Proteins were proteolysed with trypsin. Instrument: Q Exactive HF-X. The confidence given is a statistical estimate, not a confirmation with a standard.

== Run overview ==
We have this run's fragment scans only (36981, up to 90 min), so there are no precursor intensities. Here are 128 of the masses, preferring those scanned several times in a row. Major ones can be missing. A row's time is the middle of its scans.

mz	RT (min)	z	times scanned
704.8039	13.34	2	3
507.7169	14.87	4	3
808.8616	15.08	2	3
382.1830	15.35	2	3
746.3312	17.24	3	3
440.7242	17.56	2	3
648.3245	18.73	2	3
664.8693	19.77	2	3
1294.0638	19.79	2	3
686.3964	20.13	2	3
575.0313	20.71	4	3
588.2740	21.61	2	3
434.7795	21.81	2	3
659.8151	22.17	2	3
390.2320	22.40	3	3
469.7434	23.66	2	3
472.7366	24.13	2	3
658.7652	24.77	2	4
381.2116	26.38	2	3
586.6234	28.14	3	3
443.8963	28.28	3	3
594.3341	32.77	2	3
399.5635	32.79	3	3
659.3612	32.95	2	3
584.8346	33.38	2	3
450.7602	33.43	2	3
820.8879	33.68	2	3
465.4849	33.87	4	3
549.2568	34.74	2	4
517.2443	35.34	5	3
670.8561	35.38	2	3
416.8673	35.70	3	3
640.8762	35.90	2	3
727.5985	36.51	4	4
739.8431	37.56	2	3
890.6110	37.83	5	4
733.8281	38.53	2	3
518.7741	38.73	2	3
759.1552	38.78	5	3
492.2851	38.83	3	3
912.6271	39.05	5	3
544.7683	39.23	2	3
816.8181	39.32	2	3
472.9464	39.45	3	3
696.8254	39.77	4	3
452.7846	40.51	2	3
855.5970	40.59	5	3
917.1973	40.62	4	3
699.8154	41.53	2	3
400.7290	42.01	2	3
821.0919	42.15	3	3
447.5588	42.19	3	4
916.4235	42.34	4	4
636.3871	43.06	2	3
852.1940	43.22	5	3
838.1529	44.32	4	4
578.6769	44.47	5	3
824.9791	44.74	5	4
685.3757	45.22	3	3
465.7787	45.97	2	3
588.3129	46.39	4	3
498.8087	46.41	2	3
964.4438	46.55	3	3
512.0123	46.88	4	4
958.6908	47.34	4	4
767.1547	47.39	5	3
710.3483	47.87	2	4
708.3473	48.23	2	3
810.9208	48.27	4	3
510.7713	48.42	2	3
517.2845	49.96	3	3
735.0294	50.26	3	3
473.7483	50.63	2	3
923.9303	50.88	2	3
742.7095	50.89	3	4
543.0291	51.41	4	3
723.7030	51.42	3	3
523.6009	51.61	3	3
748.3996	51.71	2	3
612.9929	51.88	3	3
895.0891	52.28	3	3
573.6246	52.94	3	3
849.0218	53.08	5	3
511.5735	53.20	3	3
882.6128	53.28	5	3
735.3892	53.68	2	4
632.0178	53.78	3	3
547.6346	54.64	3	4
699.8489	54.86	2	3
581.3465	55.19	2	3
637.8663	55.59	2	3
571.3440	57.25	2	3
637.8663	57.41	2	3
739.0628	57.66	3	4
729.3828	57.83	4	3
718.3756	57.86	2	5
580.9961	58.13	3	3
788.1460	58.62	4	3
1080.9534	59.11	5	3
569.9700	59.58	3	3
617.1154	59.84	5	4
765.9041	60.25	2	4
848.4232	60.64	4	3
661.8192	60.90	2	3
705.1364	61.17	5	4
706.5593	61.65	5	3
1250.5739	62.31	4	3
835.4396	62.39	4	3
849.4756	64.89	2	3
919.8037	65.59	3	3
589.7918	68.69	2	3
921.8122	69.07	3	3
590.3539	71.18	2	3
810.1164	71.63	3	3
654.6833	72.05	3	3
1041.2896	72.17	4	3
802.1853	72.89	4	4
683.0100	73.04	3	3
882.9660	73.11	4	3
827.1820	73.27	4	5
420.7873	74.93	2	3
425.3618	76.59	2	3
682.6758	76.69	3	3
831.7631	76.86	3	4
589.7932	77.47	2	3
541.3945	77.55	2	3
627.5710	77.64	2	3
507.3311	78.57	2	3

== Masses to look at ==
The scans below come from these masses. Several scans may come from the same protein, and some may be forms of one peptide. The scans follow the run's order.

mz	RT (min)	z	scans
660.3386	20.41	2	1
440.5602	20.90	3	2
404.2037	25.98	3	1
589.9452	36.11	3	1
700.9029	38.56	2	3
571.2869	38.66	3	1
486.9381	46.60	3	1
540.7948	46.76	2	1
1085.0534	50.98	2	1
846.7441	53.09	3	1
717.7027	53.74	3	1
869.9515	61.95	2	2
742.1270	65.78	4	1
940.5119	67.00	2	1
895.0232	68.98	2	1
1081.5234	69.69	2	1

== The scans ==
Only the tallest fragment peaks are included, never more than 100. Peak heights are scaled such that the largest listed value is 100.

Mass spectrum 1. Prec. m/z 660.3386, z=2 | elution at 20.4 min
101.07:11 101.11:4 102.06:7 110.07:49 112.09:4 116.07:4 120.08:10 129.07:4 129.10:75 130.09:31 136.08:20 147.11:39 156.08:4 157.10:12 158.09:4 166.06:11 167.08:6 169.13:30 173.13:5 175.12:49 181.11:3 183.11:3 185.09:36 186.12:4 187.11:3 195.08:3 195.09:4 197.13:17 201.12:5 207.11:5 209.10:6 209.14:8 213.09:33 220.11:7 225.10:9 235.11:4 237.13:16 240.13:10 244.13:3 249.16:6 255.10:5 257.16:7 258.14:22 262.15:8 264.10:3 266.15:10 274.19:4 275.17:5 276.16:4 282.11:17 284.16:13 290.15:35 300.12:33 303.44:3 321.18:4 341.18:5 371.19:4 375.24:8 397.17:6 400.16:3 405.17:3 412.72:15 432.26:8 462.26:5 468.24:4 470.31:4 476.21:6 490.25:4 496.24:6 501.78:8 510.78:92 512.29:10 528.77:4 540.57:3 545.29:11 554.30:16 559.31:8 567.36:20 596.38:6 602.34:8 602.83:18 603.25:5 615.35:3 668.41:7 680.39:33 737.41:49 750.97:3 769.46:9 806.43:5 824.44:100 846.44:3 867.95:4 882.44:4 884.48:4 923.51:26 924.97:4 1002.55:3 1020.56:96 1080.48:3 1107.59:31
Candidate sequences:
- DPSPVSGPAHLSR - 0.99
Peak labels:
m/z 824.44: y8
m/z 1020.56: y10
m/z 510.78: y10^2+
m/z 110.07: immonium H
m/z 175.12: y1
m/z 737.41: y7
m/z 185.09: a2
m/z 300.12: b3
m/z 213.09: b2
m/z 680.39: y6
m/z 1107.59: y11
m/z 169.13: internal PV-28
m/z 923.51: y9
m/z 602.83: y12^2+
m/z 197.13: internal PV
m/z 282.11: b3-18
m/z 554.30: y11^2+
m/z 412.72: y8^2+
m/z 284.16: internal SPV
m/z 545.29: y11-18^2+
m/z 512.29: y4
m/z 266.15: internal SPV-18
m/z 262.15: y2
m/z 375.24: y3
m/z 501.78: y10-18^2+
m/z 397.17: b4
m/z 496.24: b5
m/z 209.10: internal AH
m/z 462.26: y9^2+
m/z 806.43: y8-18
m/z 173.13: internal LS-28
m/z 341.18: internal PVSG
m/z 201.12: internal LS
m/z 468.24: a5
m/z 158.09: y1-17
m/z 112.09: immonium R-17
m/z 371.19: internal SPVS
m/z 195.08: b2-18
m/z 1002.55: y10-18
m/z 244.13: internal VSG
m/z 183.11: internal LS-18
m/z 187.11: internal VS
m/z 181.11: internal AH-28

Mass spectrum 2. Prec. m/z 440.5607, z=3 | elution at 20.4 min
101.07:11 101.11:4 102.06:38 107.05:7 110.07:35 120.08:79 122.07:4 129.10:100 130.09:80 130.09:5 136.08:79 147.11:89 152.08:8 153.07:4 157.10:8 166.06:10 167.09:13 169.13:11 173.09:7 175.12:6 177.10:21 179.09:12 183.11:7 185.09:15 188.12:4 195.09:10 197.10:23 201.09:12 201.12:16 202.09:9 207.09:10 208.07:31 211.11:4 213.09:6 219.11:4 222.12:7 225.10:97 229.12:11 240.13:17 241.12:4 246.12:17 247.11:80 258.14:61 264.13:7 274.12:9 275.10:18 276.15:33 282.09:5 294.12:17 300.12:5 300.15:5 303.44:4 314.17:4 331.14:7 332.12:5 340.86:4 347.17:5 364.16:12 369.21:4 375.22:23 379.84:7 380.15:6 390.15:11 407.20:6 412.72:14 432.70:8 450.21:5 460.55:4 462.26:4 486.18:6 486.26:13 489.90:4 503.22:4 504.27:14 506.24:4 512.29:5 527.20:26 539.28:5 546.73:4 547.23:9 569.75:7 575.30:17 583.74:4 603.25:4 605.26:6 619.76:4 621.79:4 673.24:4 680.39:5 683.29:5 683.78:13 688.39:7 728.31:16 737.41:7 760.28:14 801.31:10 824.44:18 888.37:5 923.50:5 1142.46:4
The same neutral mass as scan 1, in a different charge state and at about the same time. Recurring here: that scan's y1, y4, y6, y7, y8, y8^2+, y9 and y9^2+.
Candidate sequences:
- DPSPVSGPAHLSR - 0.90
Peak labels:
m/z 110.07: immonium H
m/z 824.44: y8
m/z 185.09: a2
m/z 412.72: y8^2+
m/z 737.41: y7
m/z 175.12: y1
m/z 213.09: b2
m/z 300.12: b3
m/z 680.39: y6
m/z 512.29: y4
m/z 923.50: y9
m/z 340.86: y10^3+
m/z 462.26: y9^2+
m/z 369.21: y7^2+

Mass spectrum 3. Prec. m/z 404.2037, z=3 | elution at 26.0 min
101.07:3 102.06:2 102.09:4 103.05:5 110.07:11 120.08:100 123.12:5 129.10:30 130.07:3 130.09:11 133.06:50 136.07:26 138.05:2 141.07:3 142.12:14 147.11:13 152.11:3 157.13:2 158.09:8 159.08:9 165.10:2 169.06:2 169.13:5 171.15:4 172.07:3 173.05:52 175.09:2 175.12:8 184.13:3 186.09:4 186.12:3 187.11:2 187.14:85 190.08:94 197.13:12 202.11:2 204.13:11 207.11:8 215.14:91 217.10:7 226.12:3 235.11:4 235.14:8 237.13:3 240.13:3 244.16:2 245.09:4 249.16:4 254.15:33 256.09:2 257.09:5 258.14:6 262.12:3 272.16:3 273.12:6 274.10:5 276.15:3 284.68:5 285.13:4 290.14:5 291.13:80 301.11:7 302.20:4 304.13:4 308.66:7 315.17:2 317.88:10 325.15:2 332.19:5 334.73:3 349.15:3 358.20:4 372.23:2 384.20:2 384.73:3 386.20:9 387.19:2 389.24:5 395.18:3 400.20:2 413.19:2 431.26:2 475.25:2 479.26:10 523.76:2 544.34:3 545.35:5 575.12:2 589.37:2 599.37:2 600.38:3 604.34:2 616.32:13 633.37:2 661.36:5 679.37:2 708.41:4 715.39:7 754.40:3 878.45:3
Candidate sequences:
- FNAYVHFQGK - 0.99
Peak labels:
m/z 120.08: immonium F
m/z 129.10: y1-18
m/z 136.07: immonium Y
m/z 616.32: y5
m/z 147.11: y1
m/z 204.13: y2
m/z 110.07: immonium H
m/z 130.09: y1-17
m/z 479.26: y4
m/z 715.39: y6
m/z 308.66: y5^2+
m/z 332.19: y3
m/z 245.09: b2-17
m/z 358.20: y6^2+
m/z 878.45: y7
m/z 262.12: b2
m/z 101.07: immonium Q
m/z 349.15: internal NAY
m/z 186.12: y2-18
m/z 240.13: y4^2+
m/z 187.11: y2-17
m/z 413.19: internal HFQ
m/z 315.17: y3-17
m/z 384.20: internal VHF
m/z 475.25: y8^2+
m/z 400.20: internal YVH

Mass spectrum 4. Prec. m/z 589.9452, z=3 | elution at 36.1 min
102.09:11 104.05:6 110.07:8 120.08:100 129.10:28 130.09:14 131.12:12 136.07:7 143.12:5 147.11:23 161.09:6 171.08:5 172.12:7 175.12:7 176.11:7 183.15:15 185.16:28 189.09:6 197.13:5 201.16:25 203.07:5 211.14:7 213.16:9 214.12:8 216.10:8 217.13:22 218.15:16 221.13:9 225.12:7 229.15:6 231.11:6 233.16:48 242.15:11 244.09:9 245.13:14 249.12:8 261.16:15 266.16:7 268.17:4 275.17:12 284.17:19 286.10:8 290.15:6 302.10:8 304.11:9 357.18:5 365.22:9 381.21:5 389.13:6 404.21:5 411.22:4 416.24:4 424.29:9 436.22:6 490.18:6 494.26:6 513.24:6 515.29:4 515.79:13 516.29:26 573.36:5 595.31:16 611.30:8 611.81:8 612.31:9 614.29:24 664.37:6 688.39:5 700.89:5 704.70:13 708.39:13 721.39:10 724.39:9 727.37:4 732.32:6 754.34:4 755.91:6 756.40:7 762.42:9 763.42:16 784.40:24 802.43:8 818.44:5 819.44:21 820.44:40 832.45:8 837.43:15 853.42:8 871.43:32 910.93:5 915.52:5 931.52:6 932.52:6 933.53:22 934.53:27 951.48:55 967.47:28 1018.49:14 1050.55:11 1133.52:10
Candidate sequences:
- IFTSDADFSGITNDHK - 0.99
Peak labels:
m/z 120.08: immonium F
m/z 233.16: a2
m/z 871.43: y8
m/z 129.10: y1-18
m/z 784.40: y7
m/z 614.29: y5
m/z 147.11: y1
m/z 284.17: y2
m/z 261.16: b2
m/z 1018.49: y9
m/z 130.09: y1-17
m/z 1133.52: y10
m/z 304.11: internal TSD
m/z 286.10: internal TSD-18
m/z 110.07: immonium H
m/z 302.10: internal DAD
m/z 853.42: y8-18
m/z 266.16: y2-18
m/z 732.32: b7-18
m/z 513.24: y4
m/z 389.13: internal SDAD
m/z 436.22: y8^2+
m/z 754.34: y14^2+
m/z 727.37: y6

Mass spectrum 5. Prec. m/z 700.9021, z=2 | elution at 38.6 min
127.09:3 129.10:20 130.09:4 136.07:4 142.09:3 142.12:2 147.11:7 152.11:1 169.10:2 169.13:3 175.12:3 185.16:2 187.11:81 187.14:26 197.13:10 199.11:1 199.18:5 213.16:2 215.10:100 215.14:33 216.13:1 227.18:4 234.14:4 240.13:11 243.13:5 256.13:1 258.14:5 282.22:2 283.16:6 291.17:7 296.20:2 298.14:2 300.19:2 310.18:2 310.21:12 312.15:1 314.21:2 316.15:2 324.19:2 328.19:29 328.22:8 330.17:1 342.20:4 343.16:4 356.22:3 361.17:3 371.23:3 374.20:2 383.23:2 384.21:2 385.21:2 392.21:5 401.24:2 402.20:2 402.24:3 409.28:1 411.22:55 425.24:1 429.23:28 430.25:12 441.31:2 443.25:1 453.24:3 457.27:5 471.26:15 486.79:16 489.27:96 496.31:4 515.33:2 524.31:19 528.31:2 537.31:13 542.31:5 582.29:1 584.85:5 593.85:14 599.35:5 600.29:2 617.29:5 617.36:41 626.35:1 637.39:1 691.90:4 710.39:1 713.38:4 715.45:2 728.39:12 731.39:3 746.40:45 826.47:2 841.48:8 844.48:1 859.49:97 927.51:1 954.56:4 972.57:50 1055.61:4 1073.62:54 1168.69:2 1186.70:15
Candidate sequences:
- DVLTIIEKPTGSK - 0.99
Peak labels:
m/z 215.10: b2
m/z 859.49: y8
m/z 489.27: y5
m/z 187.11: a2
m/z 411.22: b4-18
m/z 1073.62: y10
m/z 972.57: y9
m/z 746.40: y7
m/z 617.36: y6
m/z 215.14: internal LT
m/z 328.19: b3
m/z 429.23: b4
m/z 187.14: internal LT-28
m/z 129.10: y1-18
m/z 524.31: b5-18
m/z 486.79: y9^2+
m/z 471.26: y5-18
m/z 1186.70: y11
m/z 593.85: y11^2+
m/z 537.31: y10^2+
m/z 430.25: y8^2+
m/z 728.39: y7-18
m/z 310.21: internal LTI-18
m/z 240.13: internal EK-18
m/z 197.13: internal LT-18
m/z 328.22: internal LTI
m/z 841.48: y8-18
m/z 147.11: y1
m/z 291.17: y3
m/z 599.35: y6-18
m/z 199.18: internal II-28
m/z 457.27: internal TIIE
m/z 243.13: internal IE
m/z 258.14: internal EK
m/z 584.85: y11-18^2+
m/z 392.21: y4
m/z 343.16: internal PTGS
m/z 130.09: y1-17
m/z 954.56: y9-18
m/z 1055.61: y10-18
m/z 234.14: y2
m/z 227.18: internal II
m/z 691.90: p-18^2+
m/z 371.23: internal IEK
m/z 356.22: internal IIE
m/z 401.24: a4
m/z 213.16: internal VL
m/z 1168.69: y11-18
m/z 528.31: y10-18^2+
m/z 310.18: b3-18
m/z 185.16: internal VL-28
m/z 314.21: internal VLT
m/z 441.31: internal LTII
m/z 296.20: internal VLT-18
m/z 300.19: a3
m/z 374.20: y4-18
m/z 256.13: internal PTG
m/z 199.11: internal PT
m/z 637.39: b6-18
m/z 216.13: y2-18

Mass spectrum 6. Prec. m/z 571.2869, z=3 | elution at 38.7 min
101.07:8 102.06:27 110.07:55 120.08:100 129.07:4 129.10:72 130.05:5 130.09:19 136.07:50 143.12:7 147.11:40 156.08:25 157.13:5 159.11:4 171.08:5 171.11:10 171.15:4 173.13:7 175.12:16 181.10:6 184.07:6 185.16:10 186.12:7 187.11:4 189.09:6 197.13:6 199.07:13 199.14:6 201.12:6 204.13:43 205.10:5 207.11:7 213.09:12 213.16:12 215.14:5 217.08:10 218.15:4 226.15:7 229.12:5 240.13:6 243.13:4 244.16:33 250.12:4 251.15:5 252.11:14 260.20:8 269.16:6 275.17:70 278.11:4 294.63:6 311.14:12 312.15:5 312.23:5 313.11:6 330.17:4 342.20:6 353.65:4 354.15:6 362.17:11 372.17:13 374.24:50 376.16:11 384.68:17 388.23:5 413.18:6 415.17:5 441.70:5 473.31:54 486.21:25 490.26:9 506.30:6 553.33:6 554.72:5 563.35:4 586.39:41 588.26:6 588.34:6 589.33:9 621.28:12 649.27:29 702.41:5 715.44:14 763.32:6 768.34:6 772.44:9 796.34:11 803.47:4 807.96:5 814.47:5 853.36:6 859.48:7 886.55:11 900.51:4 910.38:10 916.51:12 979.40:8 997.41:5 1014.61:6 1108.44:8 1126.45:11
Candidate sequences:
- SFHNYFGGSEIVVAGK - 0.99
Peak labels:
m/z 120.08: immonium F
m/z 129.10: y1-18
m/z 275.17: y3
m/z 110.07: immonium H
m/z 473.31: y5
m/z 374.24: y4
m/z 136.07: immonium Y
m/z 204.13: y2
m/z 586.39: y6
m/z 147.11: y1
m/z 649.27: b5
m/z 102.06: immonium E
m/z 486.21: b4
m/z 130.09: y1-17
m/z 715.44: y7
m/z 252.11: internal HN
m/z 372.17: b3
m/z 199.07: internal SE-18
m/z 311.14: internal YF
m/z 916.51: y10
m/z 213.16: internal IV
m/z 621.28: a5
m/z 796.34: b6
m/z 1126.45: b10
m/z 217.08: internal SE
m/z 910.38: b8
m/z 171.11: internal VA
m/z 185.16: internal IV-28
m/z 101.07: internal AG-28
m/z 1108.44: b10-18
m/z 979.40: b9-18
m/z 143.12: internal VA-28
m/z 207.11: a2
m/z 186.12: y2-18
m/z 859.48: y9
m/z 199.14: internal VV
m/z 354.15: b3-18
m/z 342.20: internal EIV
m/z 189.09: internal SE-28
m/z 853.36: b7
m/z 768.34: a6
m/z 312.23: internal IVV
m/z 215.14: internal EI-28
m/z 415.17: internal HNY
m/z 312.15: internal SEI-18
m/z 997.41: b9
m/z 554.72: b10-18^2+
m/z 205.10: internal FG
m/z 250.12: internal NY-28
m/z 243.13: internal EI
m/z 129.07: internal AG
m/z 330.17: internal SEI
m/z 171.15: internal VV-28
m/z 278.11: internal NY
m/z 187.11: y2-17

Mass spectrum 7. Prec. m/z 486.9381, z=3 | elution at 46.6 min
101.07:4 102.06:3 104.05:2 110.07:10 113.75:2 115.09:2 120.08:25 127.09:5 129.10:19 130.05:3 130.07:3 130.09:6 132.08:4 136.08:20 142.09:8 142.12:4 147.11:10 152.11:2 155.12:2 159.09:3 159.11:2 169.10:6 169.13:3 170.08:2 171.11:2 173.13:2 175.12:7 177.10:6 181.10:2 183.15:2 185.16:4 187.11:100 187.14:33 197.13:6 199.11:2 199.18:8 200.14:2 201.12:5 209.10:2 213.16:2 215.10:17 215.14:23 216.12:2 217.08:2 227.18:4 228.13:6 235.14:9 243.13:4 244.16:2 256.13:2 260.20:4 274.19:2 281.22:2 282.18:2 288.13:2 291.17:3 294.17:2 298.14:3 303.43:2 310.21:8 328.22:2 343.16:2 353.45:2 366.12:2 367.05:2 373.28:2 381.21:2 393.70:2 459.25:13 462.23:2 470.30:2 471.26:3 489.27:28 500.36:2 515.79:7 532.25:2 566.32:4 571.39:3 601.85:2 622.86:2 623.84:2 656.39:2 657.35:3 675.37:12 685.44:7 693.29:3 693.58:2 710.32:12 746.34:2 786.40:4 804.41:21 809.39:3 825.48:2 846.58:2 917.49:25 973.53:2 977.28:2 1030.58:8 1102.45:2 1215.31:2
Relative to scan 5, this peptide measures about 58.00 Da heavier. Recurring here: scan 5's b2, y1, y3 and y5. Moved by the same mass, divided by the ion's charge: scan 5's y6 to 675.37, y7 to 804.41, y8 to 917.49, y8^2+ to 459.25, y9 to 1030.58.
Candidate sequences:
- DVLTIIEK[+58.0055]PTGSK - 0.75
Peak labels:
m/z 187.11: a2
m/z 187.14: internal LT-28
m/z 489.27: y5
m/z 917.49: y8
m/z 215.14: internal LT
m/z 804.41: y7
m/z 129.10: y1-18
m/z 215.10: b2
m/z 459.25: y8^2+
m/z 675.37: y6
m/z 147.11: y1
m/z 199.18: internal II-28
m/z 1030.58: y9
m/z 310.21: internal LTI-18
m/z 515.79: y9^2+
m/z 130.09: y1-17
m/z 197.13: internal LT-18
m/z 566.32: y10^2+
m/z 243.13: internal IE
m/z 185.16: internal VL-28
m/z 227.18: internal II
m/z 786.40: y7-18
m/z 102.06: immonium E
m/z 471.26: y5-18
m/z 657.35: y6-18
m/z 291.17: y3
m/z 181.10: internal PT-18
m/z 622.86: y11^2+
m/z 199.11: internal PT
m/z 171.11: internal PT-28
m/z 213.16: internal VL
m/z 256.13: internal PTG
m/z 343.16: internal PTGS
m/z 393.70: y7-18^2+
m/z 328.22: internal LTI

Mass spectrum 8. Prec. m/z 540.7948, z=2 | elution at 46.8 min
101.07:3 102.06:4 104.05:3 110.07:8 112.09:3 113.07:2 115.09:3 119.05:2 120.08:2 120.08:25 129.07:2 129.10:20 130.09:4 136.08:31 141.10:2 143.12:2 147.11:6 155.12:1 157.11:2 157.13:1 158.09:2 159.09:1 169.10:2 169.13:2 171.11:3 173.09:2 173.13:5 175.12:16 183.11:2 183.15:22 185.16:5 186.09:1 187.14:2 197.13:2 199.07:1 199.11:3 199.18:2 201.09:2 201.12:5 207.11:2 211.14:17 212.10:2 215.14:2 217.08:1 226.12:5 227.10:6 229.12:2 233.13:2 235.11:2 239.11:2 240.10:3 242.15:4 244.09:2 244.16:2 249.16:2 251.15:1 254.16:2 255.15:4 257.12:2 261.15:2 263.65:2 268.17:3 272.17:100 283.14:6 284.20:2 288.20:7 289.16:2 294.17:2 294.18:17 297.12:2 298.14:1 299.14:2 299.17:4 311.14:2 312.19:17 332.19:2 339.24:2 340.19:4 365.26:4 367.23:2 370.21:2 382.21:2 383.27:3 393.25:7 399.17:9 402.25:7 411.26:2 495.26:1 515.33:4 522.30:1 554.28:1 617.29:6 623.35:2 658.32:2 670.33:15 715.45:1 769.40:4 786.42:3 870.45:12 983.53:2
Candidate sequences:
- PLTVPWDPR - 0.99
Peak labels:
m/z 272.17: y2
m/z 183.15: a2
m/z 312.19: b3
m/z 294.18: b3-18
m/z 211.14: b2
m/z 175.12: y1
m/z 670.33: y5
m/z 870.45: y7
m/z 399.17: internal PWD
m/z 393.25: b4-18
m/z 173.13: internal TV-28
m/z 201.12: internal TV
m/z 255.15: y2-17
m/z 769.40: y6
m/z 383.27: a4
m/z 112.09: immonium R-17
m/z 215.14: internal LT
m/z 284.20: a3
m/z 158.09: y1-17
m/z 983.53: y8
m/z 197.13: internal VP
m/z 254.16: y2-18
m/z 169.13: internal VP-28
m/z 411.26: b4
m/z 157.11: y1-18
m/z 183.11: internal TV-18
m/z 187.14: internal LT-28
m/z 159.09: immonium W

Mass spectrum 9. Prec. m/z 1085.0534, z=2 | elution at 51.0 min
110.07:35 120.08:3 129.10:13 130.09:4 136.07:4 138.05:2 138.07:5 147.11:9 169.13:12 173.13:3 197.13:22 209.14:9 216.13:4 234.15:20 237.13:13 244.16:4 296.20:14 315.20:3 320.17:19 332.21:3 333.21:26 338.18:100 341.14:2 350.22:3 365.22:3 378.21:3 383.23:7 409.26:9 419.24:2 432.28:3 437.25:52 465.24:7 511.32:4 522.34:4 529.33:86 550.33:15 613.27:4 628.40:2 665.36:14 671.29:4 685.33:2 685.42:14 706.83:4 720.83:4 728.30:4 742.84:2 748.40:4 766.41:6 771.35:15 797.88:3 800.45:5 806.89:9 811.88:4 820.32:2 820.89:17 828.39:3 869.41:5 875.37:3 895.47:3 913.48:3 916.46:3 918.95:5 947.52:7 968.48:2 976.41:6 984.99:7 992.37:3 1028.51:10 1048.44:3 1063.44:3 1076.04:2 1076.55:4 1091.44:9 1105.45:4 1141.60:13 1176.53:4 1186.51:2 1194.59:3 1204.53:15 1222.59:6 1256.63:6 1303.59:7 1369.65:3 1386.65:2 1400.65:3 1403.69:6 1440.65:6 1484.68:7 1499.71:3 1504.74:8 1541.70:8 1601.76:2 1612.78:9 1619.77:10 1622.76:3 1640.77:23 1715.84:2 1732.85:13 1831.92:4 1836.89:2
Candidate sequences:
- SLHVLDTFDGHFDGVPVVSK - 0.99
Peak labels:
m/z 338.18: b3
m/z 529.33: y5
m/z 437.25: b4
m/z 110.07: immonium H
m/z 333.21: y3
m/z 1640.77: b15
m/z 197.13: internal VP
m/z 234.15: y2
m/z 320.17: b3-18
m/z 820.89: b15^2+
m/z 550.33: b5
m/z 771.35: b14^2+
m/z 685.42: y7
m/z 296.20: internal VPV
m/z 665.36: b6
m/z 237.13: internal HV
m/z 1732.85: y16
m/z 1141.60: y11
m/z 129.10: y1-18
m/z 169.13: internal VP-28
m/z 1028.51: b9
m/z 1619.77: y15
m/z 1612.78: a15
m/z 409.26: a4
m/z 209.14: internal HV-28
m/z 147.11: y1
m/z 1541.70: b14
m/z 1504.74: y14
m/z 465.24: internal HVLD
m/z 1484.68: b13
m/z 984.99: y18^2+
m/z 383.23: internal PVVS
m/z 947.52: y9
m/z 1256.63: y12
m/z 1222.59: b11
m/z 766.41: b7
m/z 1403.69: y13
m/z 800.45: y8
m/z 869.41: b16^2+
m/z 918.95: b17^2+
m/z 511.32: y5-18
m/z 1076.55: p-18^2+ isotope
m/z 748.40: b7-18
m/z 130.09: y1-17
m/z 811.88: b15-18^2+
m/z 1831.92: y17
m/z 522.34: a5
m/z 216.13: y2-18
m/z 1194.59: a11
m/z 895.47: b8-18
m/z 1622.76: b15-18
m/z 1369.65: b12
m/z 173.13: a2
m/z 913.48: b8
m/z 350.22: internal LHV
m/z 120.08: immonium F
m/z 432.28: y4
m/z 315.20: y3-18
m/z 916.46: y17^2+
m/z 742.84: b13^2+
m/z 1715.84: y16-17
m/z 1836.89: b17
m/z 1601.76: y15-18
m/z 419.24: b4-18
m/z 628.40: y6
m/z 968.48: b18^2+
m/z 1076.04: p-18^2+
m/z 685.33: b12^2+

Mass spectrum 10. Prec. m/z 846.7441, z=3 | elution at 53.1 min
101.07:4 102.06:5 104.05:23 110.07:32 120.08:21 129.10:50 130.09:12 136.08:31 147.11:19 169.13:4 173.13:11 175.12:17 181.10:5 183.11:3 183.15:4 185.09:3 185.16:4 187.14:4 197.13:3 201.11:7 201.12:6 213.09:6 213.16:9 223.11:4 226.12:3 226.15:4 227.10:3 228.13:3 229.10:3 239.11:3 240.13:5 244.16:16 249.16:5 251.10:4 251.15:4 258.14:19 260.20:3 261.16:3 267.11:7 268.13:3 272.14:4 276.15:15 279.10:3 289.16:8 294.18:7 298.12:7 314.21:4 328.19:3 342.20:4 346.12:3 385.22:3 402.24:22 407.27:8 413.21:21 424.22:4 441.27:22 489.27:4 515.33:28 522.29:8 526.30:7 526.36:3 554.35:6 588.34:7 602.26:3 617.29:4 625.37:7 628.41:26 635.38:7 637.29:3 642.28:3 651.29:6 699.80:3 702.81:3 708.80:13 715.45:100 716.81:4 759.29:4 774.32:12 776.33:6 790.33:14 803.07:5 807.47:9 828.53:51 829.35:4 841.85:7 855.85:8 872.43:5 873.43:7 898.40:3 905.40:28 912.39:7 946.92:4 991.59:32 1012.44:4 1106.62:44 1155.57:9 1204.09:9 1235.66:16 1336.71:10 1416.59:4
Candidate sequences:
- TKPESERM[+15.9949]PC[+57.0215]AEDYLSLILNR - 0.85
- TKP[+15.9949]ESERMPC[+57.0215]AEDYLSLILNR - 0.05
- TKPESERMP[+15.9949]C[+57.0215]AEDYLSLILNR - 0.05
Peak labels (top candidate):
m/z 715.45: y6
m/z 828.53: y7
m/z 1106.62: y9
m/z 991.59: y8
m/z 136.08: immonium Y
m/z 515.33: y4
m/z 628.41: y5
m/z 104.05: immonium M
m/z 402.24: y3
m/z 175.12: y1
m/z 1235.66: y10
m/z 774.32: b13^2+
m/z 173.13: internal LS-28
m/z 289.16: y2
m/z 855.85: b14^2+
m/z 912.39: b15^2+
m/z 201.12: internal LS
m/z 102.06: immonium E
m/z 272.14: y2-17
m/z 716.81: b12^2+
m/z 226.15: internal KP
m/z 251.10: internal DY-28
m/z 314.21: internal LSL
m/z 228.13: internal LN
m/z 279.10: internal DY
m/z 385.22: y3-17
m/z 183.11: internal LS-18
m/z 227.10: internal PE
m/z 346.12: internal ESE

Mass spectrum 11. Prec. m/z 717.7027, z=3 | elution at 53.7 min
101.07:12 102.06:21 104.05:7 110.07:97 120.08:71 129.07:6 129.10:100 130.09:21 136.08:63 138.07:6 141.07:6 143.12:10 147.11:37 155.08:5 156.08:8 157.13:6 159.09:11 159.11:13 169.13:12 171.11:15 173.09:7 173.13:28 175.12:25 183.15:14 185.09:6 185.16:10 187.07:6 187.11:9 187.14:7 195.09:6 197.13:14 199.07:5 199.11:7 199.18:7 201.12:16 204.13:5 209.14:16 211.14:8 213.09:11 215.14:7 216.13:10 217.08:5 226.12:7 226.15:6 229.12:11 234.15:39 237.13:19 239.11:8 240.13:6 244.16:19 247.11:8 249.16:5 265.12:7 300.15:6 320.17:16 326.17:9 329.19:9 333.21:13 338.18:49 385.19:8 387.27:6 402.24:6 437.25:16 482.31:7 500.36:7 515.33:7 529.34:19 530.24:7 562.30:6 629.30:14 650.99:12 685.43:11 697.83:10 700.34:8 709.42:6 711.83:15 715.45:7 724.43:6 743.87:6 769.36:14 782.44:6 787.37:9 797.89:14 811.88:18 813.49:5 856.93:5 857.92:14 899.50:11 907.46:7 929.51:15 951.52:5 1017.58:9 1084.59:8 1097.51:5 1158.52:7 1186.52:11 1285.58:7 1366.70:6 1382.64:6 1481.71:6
Against scan 9, the neutral mass is about 18.01 Da lighter. Shared peaks include scan 9's b3, b4, y1, y2, y3 and y5. Moved by the same mass, divided by the ion's charge: scan 9's b15^2+ to 811.88, y8 to 782.44, y9 to 929.51, y17^2+ to 907.46.
Candidate sequences:
- SLHVLDTFDGHFD[-18.0106]GVPVVSK - 0.90
Peak labels:
m/z 129.10: y1-18
m/z 110.07: immonium H
m/z 120.08: immonium F
m/z 338.18: b3
m/z 234.15: y2
m/z 147.11: y1
m/z 173.13: a2
m/z 130.09: y1-17
m/z 529.34: y5
m/z 811.88: b15^2+
m/z 320.17: b3-18
m/z 201.12: b2
m/z 437.25: b4
m/z 929.51: y9
m/z 857.92: y16^2+
m/z 333.21: y3
m/z 650.99: y18^3+
m/z 216.13: y2-18
m/z 907.46: y17^2+
m/z 562.30: y11^2+
m/z 743.87: y14^2+
m/z 782.44: y8

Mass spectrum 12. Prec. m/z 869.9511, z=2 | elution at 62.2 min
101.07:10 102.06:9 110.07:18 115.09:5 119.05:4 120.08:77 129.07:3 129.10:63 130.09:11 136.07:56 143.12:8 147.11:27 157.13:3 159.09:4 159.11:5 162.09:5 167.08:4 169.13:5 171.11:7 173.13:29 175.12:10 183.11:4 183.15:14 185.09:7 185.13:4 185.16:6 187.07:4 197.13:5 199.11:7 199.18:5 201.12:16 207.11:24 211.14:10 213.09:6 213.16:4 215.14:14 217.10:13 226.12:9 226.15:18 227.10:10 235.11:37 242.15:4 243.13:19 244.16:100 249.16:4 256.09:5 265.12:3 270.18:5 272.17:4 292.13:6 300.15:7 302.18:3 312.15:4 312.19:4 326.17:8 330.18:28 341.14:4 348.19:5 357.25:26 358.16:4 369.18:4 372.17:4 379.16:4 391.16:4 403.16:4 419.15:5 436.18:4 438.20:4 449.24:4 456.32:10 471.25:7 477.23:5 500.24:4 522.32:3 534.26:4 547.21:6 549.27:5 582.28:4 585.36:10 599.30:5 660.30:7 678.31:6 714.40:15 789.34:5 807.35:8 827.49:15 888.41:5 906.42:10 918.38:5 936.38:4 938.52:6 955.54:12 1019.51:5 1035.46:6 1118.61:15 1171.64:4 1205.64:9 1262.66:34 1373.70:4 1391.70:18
Candidate sequences:
- FSIEGSYQLEEVLPK - 0.99
Peak labels:
m/z 244.16: y2
m/z 120.08: immonium F
m/z 129.10: y1-18
m/z 136.07: immonium Y
m/z 235.11: b2
m/z 1262.66: y11
m/z 173.13: internal SI-28
m/z 330.18: b3-18
m/z 147.11: y1
m/z 357.25: y3
m/z 207.11: a2
m/z 243.13: internal IE
m/z 226.15: y2-18
m/z 1391.70: y12
m/z 201.12: internal SI
m/z 827.49: y7
m/z 714.40: y6
m/z 1118.61: y9
m/z 215.14: internal IE-28
m/z 183.15: internal LP-28
m/z 217.10: b2-18
m/z 955.54: y8
m/z 130.09: y1-17
m/z 585.36: y5
m/z 456.32: y4
m/z 101.07: immonium Q
m/z 211.14: internal LP
m/z 102.06: immonium E
m/z 1205.64: y10
m/z 300.15: internal IEG
m/z 471.25: internal LEEV
m/z 292.13: internal YQ
m/z 185.16: internal VL-28
m/z 938.52: y8-17
m/z 348.19: b3
m/z 477.23: b4
m/z 379.16: internal SYQ
m/z 358.16: internal EEV
m/z 1373.70: y12-18
m/z 242.15: internal QL
m/z 436.18: internal GSYQ
m/z 500.24: internal QLEE
m/z 187.07: internal EG
m/z 534.26: b5
m/z 449.24: a4
m/z 213.16: internal VL
m/z 183.11: internal SI-18

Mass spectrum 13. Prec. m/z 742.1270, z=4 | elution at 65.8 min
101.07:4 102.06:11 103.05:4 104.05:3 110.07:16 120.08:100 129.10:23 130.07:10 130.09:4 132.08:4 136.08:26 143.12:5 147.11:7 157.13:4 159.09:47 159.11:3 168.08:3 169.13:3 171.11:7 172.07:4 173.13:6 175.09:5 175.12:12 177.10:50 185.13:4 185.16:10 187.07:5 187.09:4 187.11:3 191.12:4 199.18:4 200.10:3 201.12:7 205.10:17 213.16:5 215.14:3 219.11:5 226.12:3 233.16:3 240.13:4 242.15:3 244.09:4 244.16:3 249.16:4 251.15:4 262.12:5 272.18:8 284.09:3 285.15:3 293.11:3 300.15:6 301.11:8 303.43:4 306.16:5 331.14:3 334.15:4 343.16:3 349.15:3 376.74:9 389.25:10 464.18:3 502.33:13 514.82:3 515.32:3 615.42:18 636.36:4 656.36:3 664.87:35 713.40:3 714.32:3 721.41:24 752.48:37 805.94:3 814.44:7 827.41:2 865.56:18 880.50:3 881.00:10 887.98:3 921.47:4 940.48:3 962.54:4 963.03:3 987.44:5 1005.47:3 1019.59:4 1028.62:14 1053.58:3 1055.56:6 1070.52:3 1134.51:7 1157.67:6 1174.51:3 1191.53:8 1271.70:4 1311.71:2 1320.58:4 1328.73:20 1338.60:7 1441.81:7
Candidate sequences:
- GFGSLNDKGEGEFWLGNEYLHLLTLR - 0.99
Peak labels:
m/z 120.08: immonium F
m/z 177.10: a2
m/z 159.09: immonium W
m/z 752.48: y6
m/z 664.87: y11^2+
m/z 136.08: immonium Y
m/z 721.41: y12^2+
m/z 1328.73: y11
m/z 615.42: y5
m/z 865.56: y7
m/z 205.10: b2
m/z 110.07: immonium H
m/z 1028.62: y8
m/z 502.33: y4
m/z 175.12: y1
m/z 102.06: immonium E
m/z 389.25: y3
m/z 376.74: y6^2+
m/z 1191.53: b12
m/z 301.11: internal GNE
m/z 171.11: internal LG
m/z 1338.60: b13
m/z 814.44: y13^2+
m/z 201.12: internal SL
m/z 1441.81: y12
m/z 173.13: internal SL-28
m/z 1157.67: y9
m/z 143.12: internal LG-28
m/z 187.07: internal GE
m/z 306.16: internal FW-28
m/z 262.12: b3
m/z 172.07: internal GN
m/z 334.15: internal FW
m/z 244.09: internal NE
m/z 1320.58: b13-18
m/z 251.15: internal LH
m/z 1271.70: y10
m/z 187.09: b2-18
m/z 636.36: y10^2+
m/z 1005.47: b10
m/z 515.32: y8^2+ isotope
m/z 514.82: y8^2+
m/z 331.14: b4-18
m/z 887.98: y14^2+
m/z 349.15: b4
m/z 464.18: internal GNEY
m/z 343.16: internal LND
m/z 805.94: y13-17^2+
m/z 285.15: internal LGN
m/z 293.11: internal EY
m/z 215.14: internal LT
m/z 1311.71: y11-17

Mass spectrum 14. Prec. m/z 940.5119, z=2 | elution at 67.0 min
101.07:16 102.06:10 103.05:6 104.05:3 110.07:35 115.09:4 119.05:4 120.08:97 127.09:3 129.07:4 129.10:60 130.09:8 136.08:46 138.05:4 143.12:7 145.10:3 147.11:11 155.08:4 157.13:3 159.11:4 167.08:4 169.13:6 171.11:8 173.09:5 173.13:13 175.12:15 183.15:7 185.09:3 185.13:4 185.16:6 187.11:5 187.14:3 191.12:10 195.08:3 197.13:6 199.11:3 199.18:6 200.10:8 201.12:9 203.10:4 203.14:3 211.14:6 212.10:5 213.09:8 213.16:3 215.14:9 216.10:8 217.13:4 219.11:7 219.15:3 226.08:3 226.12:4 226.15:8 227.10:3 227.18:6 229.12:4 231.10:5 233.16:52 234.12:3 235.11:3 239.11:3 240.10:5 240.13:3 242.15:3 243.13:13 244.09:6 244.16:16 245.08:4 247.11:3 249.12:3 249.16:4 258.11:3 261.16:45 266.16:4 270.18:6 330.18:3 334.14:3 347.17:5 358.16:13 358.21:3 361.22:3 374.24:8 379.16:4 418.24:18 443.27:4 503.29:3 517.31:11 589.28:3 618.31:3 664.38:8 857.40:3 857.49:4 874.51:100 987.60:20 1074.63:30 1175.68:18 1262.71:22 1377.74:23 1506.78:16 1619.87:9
Candidate sequences:
- FILEDSTSLPLFVGSVR - 0.99
Peak labels:
m/z 874.51: y8
m/z 120.08: immonium F
m/z 233.16: a2
m/z 261.16: b2
m/z 1074.63: y10
m/z 1377.74: y13
m/z 1262.71: y12
m/z 987.60: y9
m/z 418.24: y4
m/z 1175.68: y11
m/z 1506.78: y14
m/z 175.12: y1
m/z 358.16: internal LED
m/z 173.13: internal SL-28
m/z 243.13: internal LE
m/z 517.31: y5
m/z 102.06: immonium E
m/z 1619.87: y15
m/z 201.12: internal SL
m/z 215.14: internal LE-28
m/z 374.24: b3
m/z 664.38: y6
m/z 183.15: internal LP-28
m/z 199.18: internal IL-28
m/z 211.14: internal LP
m/z 227.18: internal IL
m/z 187.11: internal SV
m/z 857.49: y8-17
m/z 159.11: internal SV-28
m/z 245.08: internal ED
m/z 358.21: internal PLF
m/z 361.22: y3
m/z 618.31: b5
m/z 503.29: b4

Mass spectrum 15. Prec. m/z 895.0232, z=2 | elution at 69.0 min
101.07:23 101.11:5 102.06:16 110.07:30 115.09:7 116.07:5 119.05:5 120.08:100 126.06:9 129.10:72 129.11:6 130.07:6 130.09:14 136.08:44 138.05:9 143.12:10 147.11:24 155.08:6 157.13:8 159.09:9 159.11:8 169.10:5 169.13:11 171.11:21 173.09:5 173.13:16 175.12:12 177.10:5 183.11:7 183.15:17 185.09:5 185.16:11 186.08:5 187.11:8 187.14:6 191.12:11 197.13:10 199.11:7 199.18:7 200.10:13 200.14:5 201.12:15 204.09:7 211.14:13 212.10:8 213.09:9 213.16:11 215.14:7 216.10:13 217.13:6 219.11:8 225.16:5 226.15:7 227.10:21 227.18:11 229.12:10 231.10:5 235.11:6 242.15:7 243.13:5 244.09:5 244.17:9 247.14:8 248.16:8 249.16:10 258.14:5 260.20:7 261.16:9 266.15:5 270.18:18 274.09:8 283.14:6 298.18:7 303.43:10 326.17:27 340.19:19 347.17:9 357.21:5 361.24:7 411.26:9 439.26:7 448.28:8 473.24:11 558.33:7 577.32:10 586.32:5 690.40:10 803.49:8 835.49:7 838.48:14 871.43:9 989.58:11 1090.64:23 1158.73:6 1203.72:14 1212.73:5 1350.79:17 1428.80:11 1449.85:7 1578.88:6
Candidate sequences:
- IPEVFLTK[+58.0055]ILESTLK - 0.75
Peak labels:
m/z 120.08: immonium F
m/z 129.10: y1-18
m/z 326.17: internal PEV
m/z 147.11: y1
m/z 1090.64: y9
m/z 340.19: b3
m/z 183.15: a2
m/z 1350.79: y11
m/z 102.06: immonium E
m/z 1203.72: y10
m/z 130.09: y1-17
m/z 838.48: y14^2+
m/z 211.14: b2
m/z 989.58: y8
m/z 1428.80: b12
m/z 473.24: internal PEVF
m/z 690.40: y6
m/z 577.32: y5
m/z 411.26: a4
m/z 448.28: y4
m/z 803.49: y7
m/z 260.20: y2
m/z 558.33: a5
m/z 1449.85: y12
m/z 361.24: y3
m/z 439.26: b4
m/z 1578.88: y13
m/z 1212.73: b10
m/z 101.11: immonium K
m/z 586.32: b5

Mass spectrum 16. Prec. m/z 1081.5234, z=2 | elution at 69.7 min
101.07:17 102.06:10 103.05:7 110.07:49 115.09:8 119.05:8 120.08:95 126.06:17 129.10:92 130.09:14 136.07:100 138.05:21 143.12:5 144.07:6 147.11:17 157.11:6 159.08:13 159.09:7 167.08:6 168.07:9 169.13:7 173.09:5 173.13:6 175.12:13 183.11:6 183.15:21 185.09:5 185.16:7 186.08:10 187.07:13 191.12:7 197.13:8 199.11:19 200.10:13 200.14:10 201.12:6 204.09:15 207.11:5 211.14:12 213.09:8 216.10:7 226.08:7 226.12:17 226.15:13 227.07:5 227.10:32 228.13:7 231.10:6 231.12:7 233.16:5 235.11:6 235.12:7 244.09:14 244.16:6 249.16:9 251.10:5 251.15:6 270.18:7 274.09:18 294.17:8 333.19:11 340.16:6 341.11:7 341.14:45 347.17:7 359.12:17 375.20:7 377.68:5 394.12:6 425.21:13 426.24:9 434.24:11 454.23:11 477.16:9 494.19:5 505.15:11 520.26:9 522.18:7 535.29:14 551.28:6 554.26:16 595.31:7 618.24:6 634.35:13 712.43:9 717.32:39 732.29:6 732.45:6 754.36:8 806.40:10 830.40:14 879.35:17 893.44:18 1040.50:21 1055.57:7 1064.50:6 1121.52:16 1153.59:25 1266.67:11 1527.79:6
Candidate sequences:
- QDDYLNFILFSGDVTTWK - 0.99
Peak labels:
m/z 136.07: immonium Y
m/z 120.08: immonium F
m/z 129.10: y1-18
m/z 1153.59: y10
m/z 1040.50: y9
m/z 893.44: y8
m/z 359.12: b3
m/z 101.07: a1
m/z 879.35: b7-17
m/z 147.11: y1
m/z 535.29: y4
m/z 130.09: y1-17
m/z 244.09: b2
m/z 634.35: y5
m/z 505.15: b4-17
m/z 1266.67: y11
m/z 434.24: y3
m/z 333.19: y2
m/z 806.40: y7
m/z 375.20: internal LNF
m/z 216.10: a2
m/z 159.09: immonium W
m/z 522.18: b4
m/z 341.11: b3-18
m/z 226.08: b2-18
m/z 618.24: b5-17
m/z 1527.79: y13
m/z 394.12: internal DDY
m/z 732.29: b6-17
m/z 227.07: b2-17
m/z 494.19: a4

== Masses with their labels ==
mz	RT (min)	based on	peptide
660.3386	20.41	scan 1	DPSPVSGPAHLSR
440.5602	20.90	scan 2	DPSPVSGPAHLSR
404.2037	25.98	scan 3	FNAYVHFQGK
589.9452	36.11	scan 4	IFTSDADFSGITNDHK
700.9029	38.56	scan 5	DVLTIIEKPTGSK
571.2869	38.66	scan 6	SFHNYFGGSEIVVAGK
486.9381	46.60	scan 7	DVLTIIEK[+58.0055]PTGSK (uncertain)
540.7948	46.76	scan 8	PLTVPWDPR
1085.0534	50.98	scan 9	SLHVLDTFDGHFDGVPVVSK
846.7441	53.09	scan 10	TKPESERM[+15.9949]PC[+57.0215]AEDYLSLILNR (site uncertain)
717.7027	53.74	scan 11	SLHVLDTFDGHFD[-18.0106]GVPVVSK
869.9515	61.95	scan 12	FSIEGSYQLEEVLPK
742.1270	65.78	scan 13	GFGSLNDKGEGEFWLGNEYLHLLTLR
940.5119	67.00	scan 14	FILEDSTSLPLFVGSVR
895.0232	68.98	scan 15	IPEVFLTK[+58.0055]ILESTLK (uncertain)
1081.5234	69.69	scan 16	QDDYLNFILFSGDVTTWK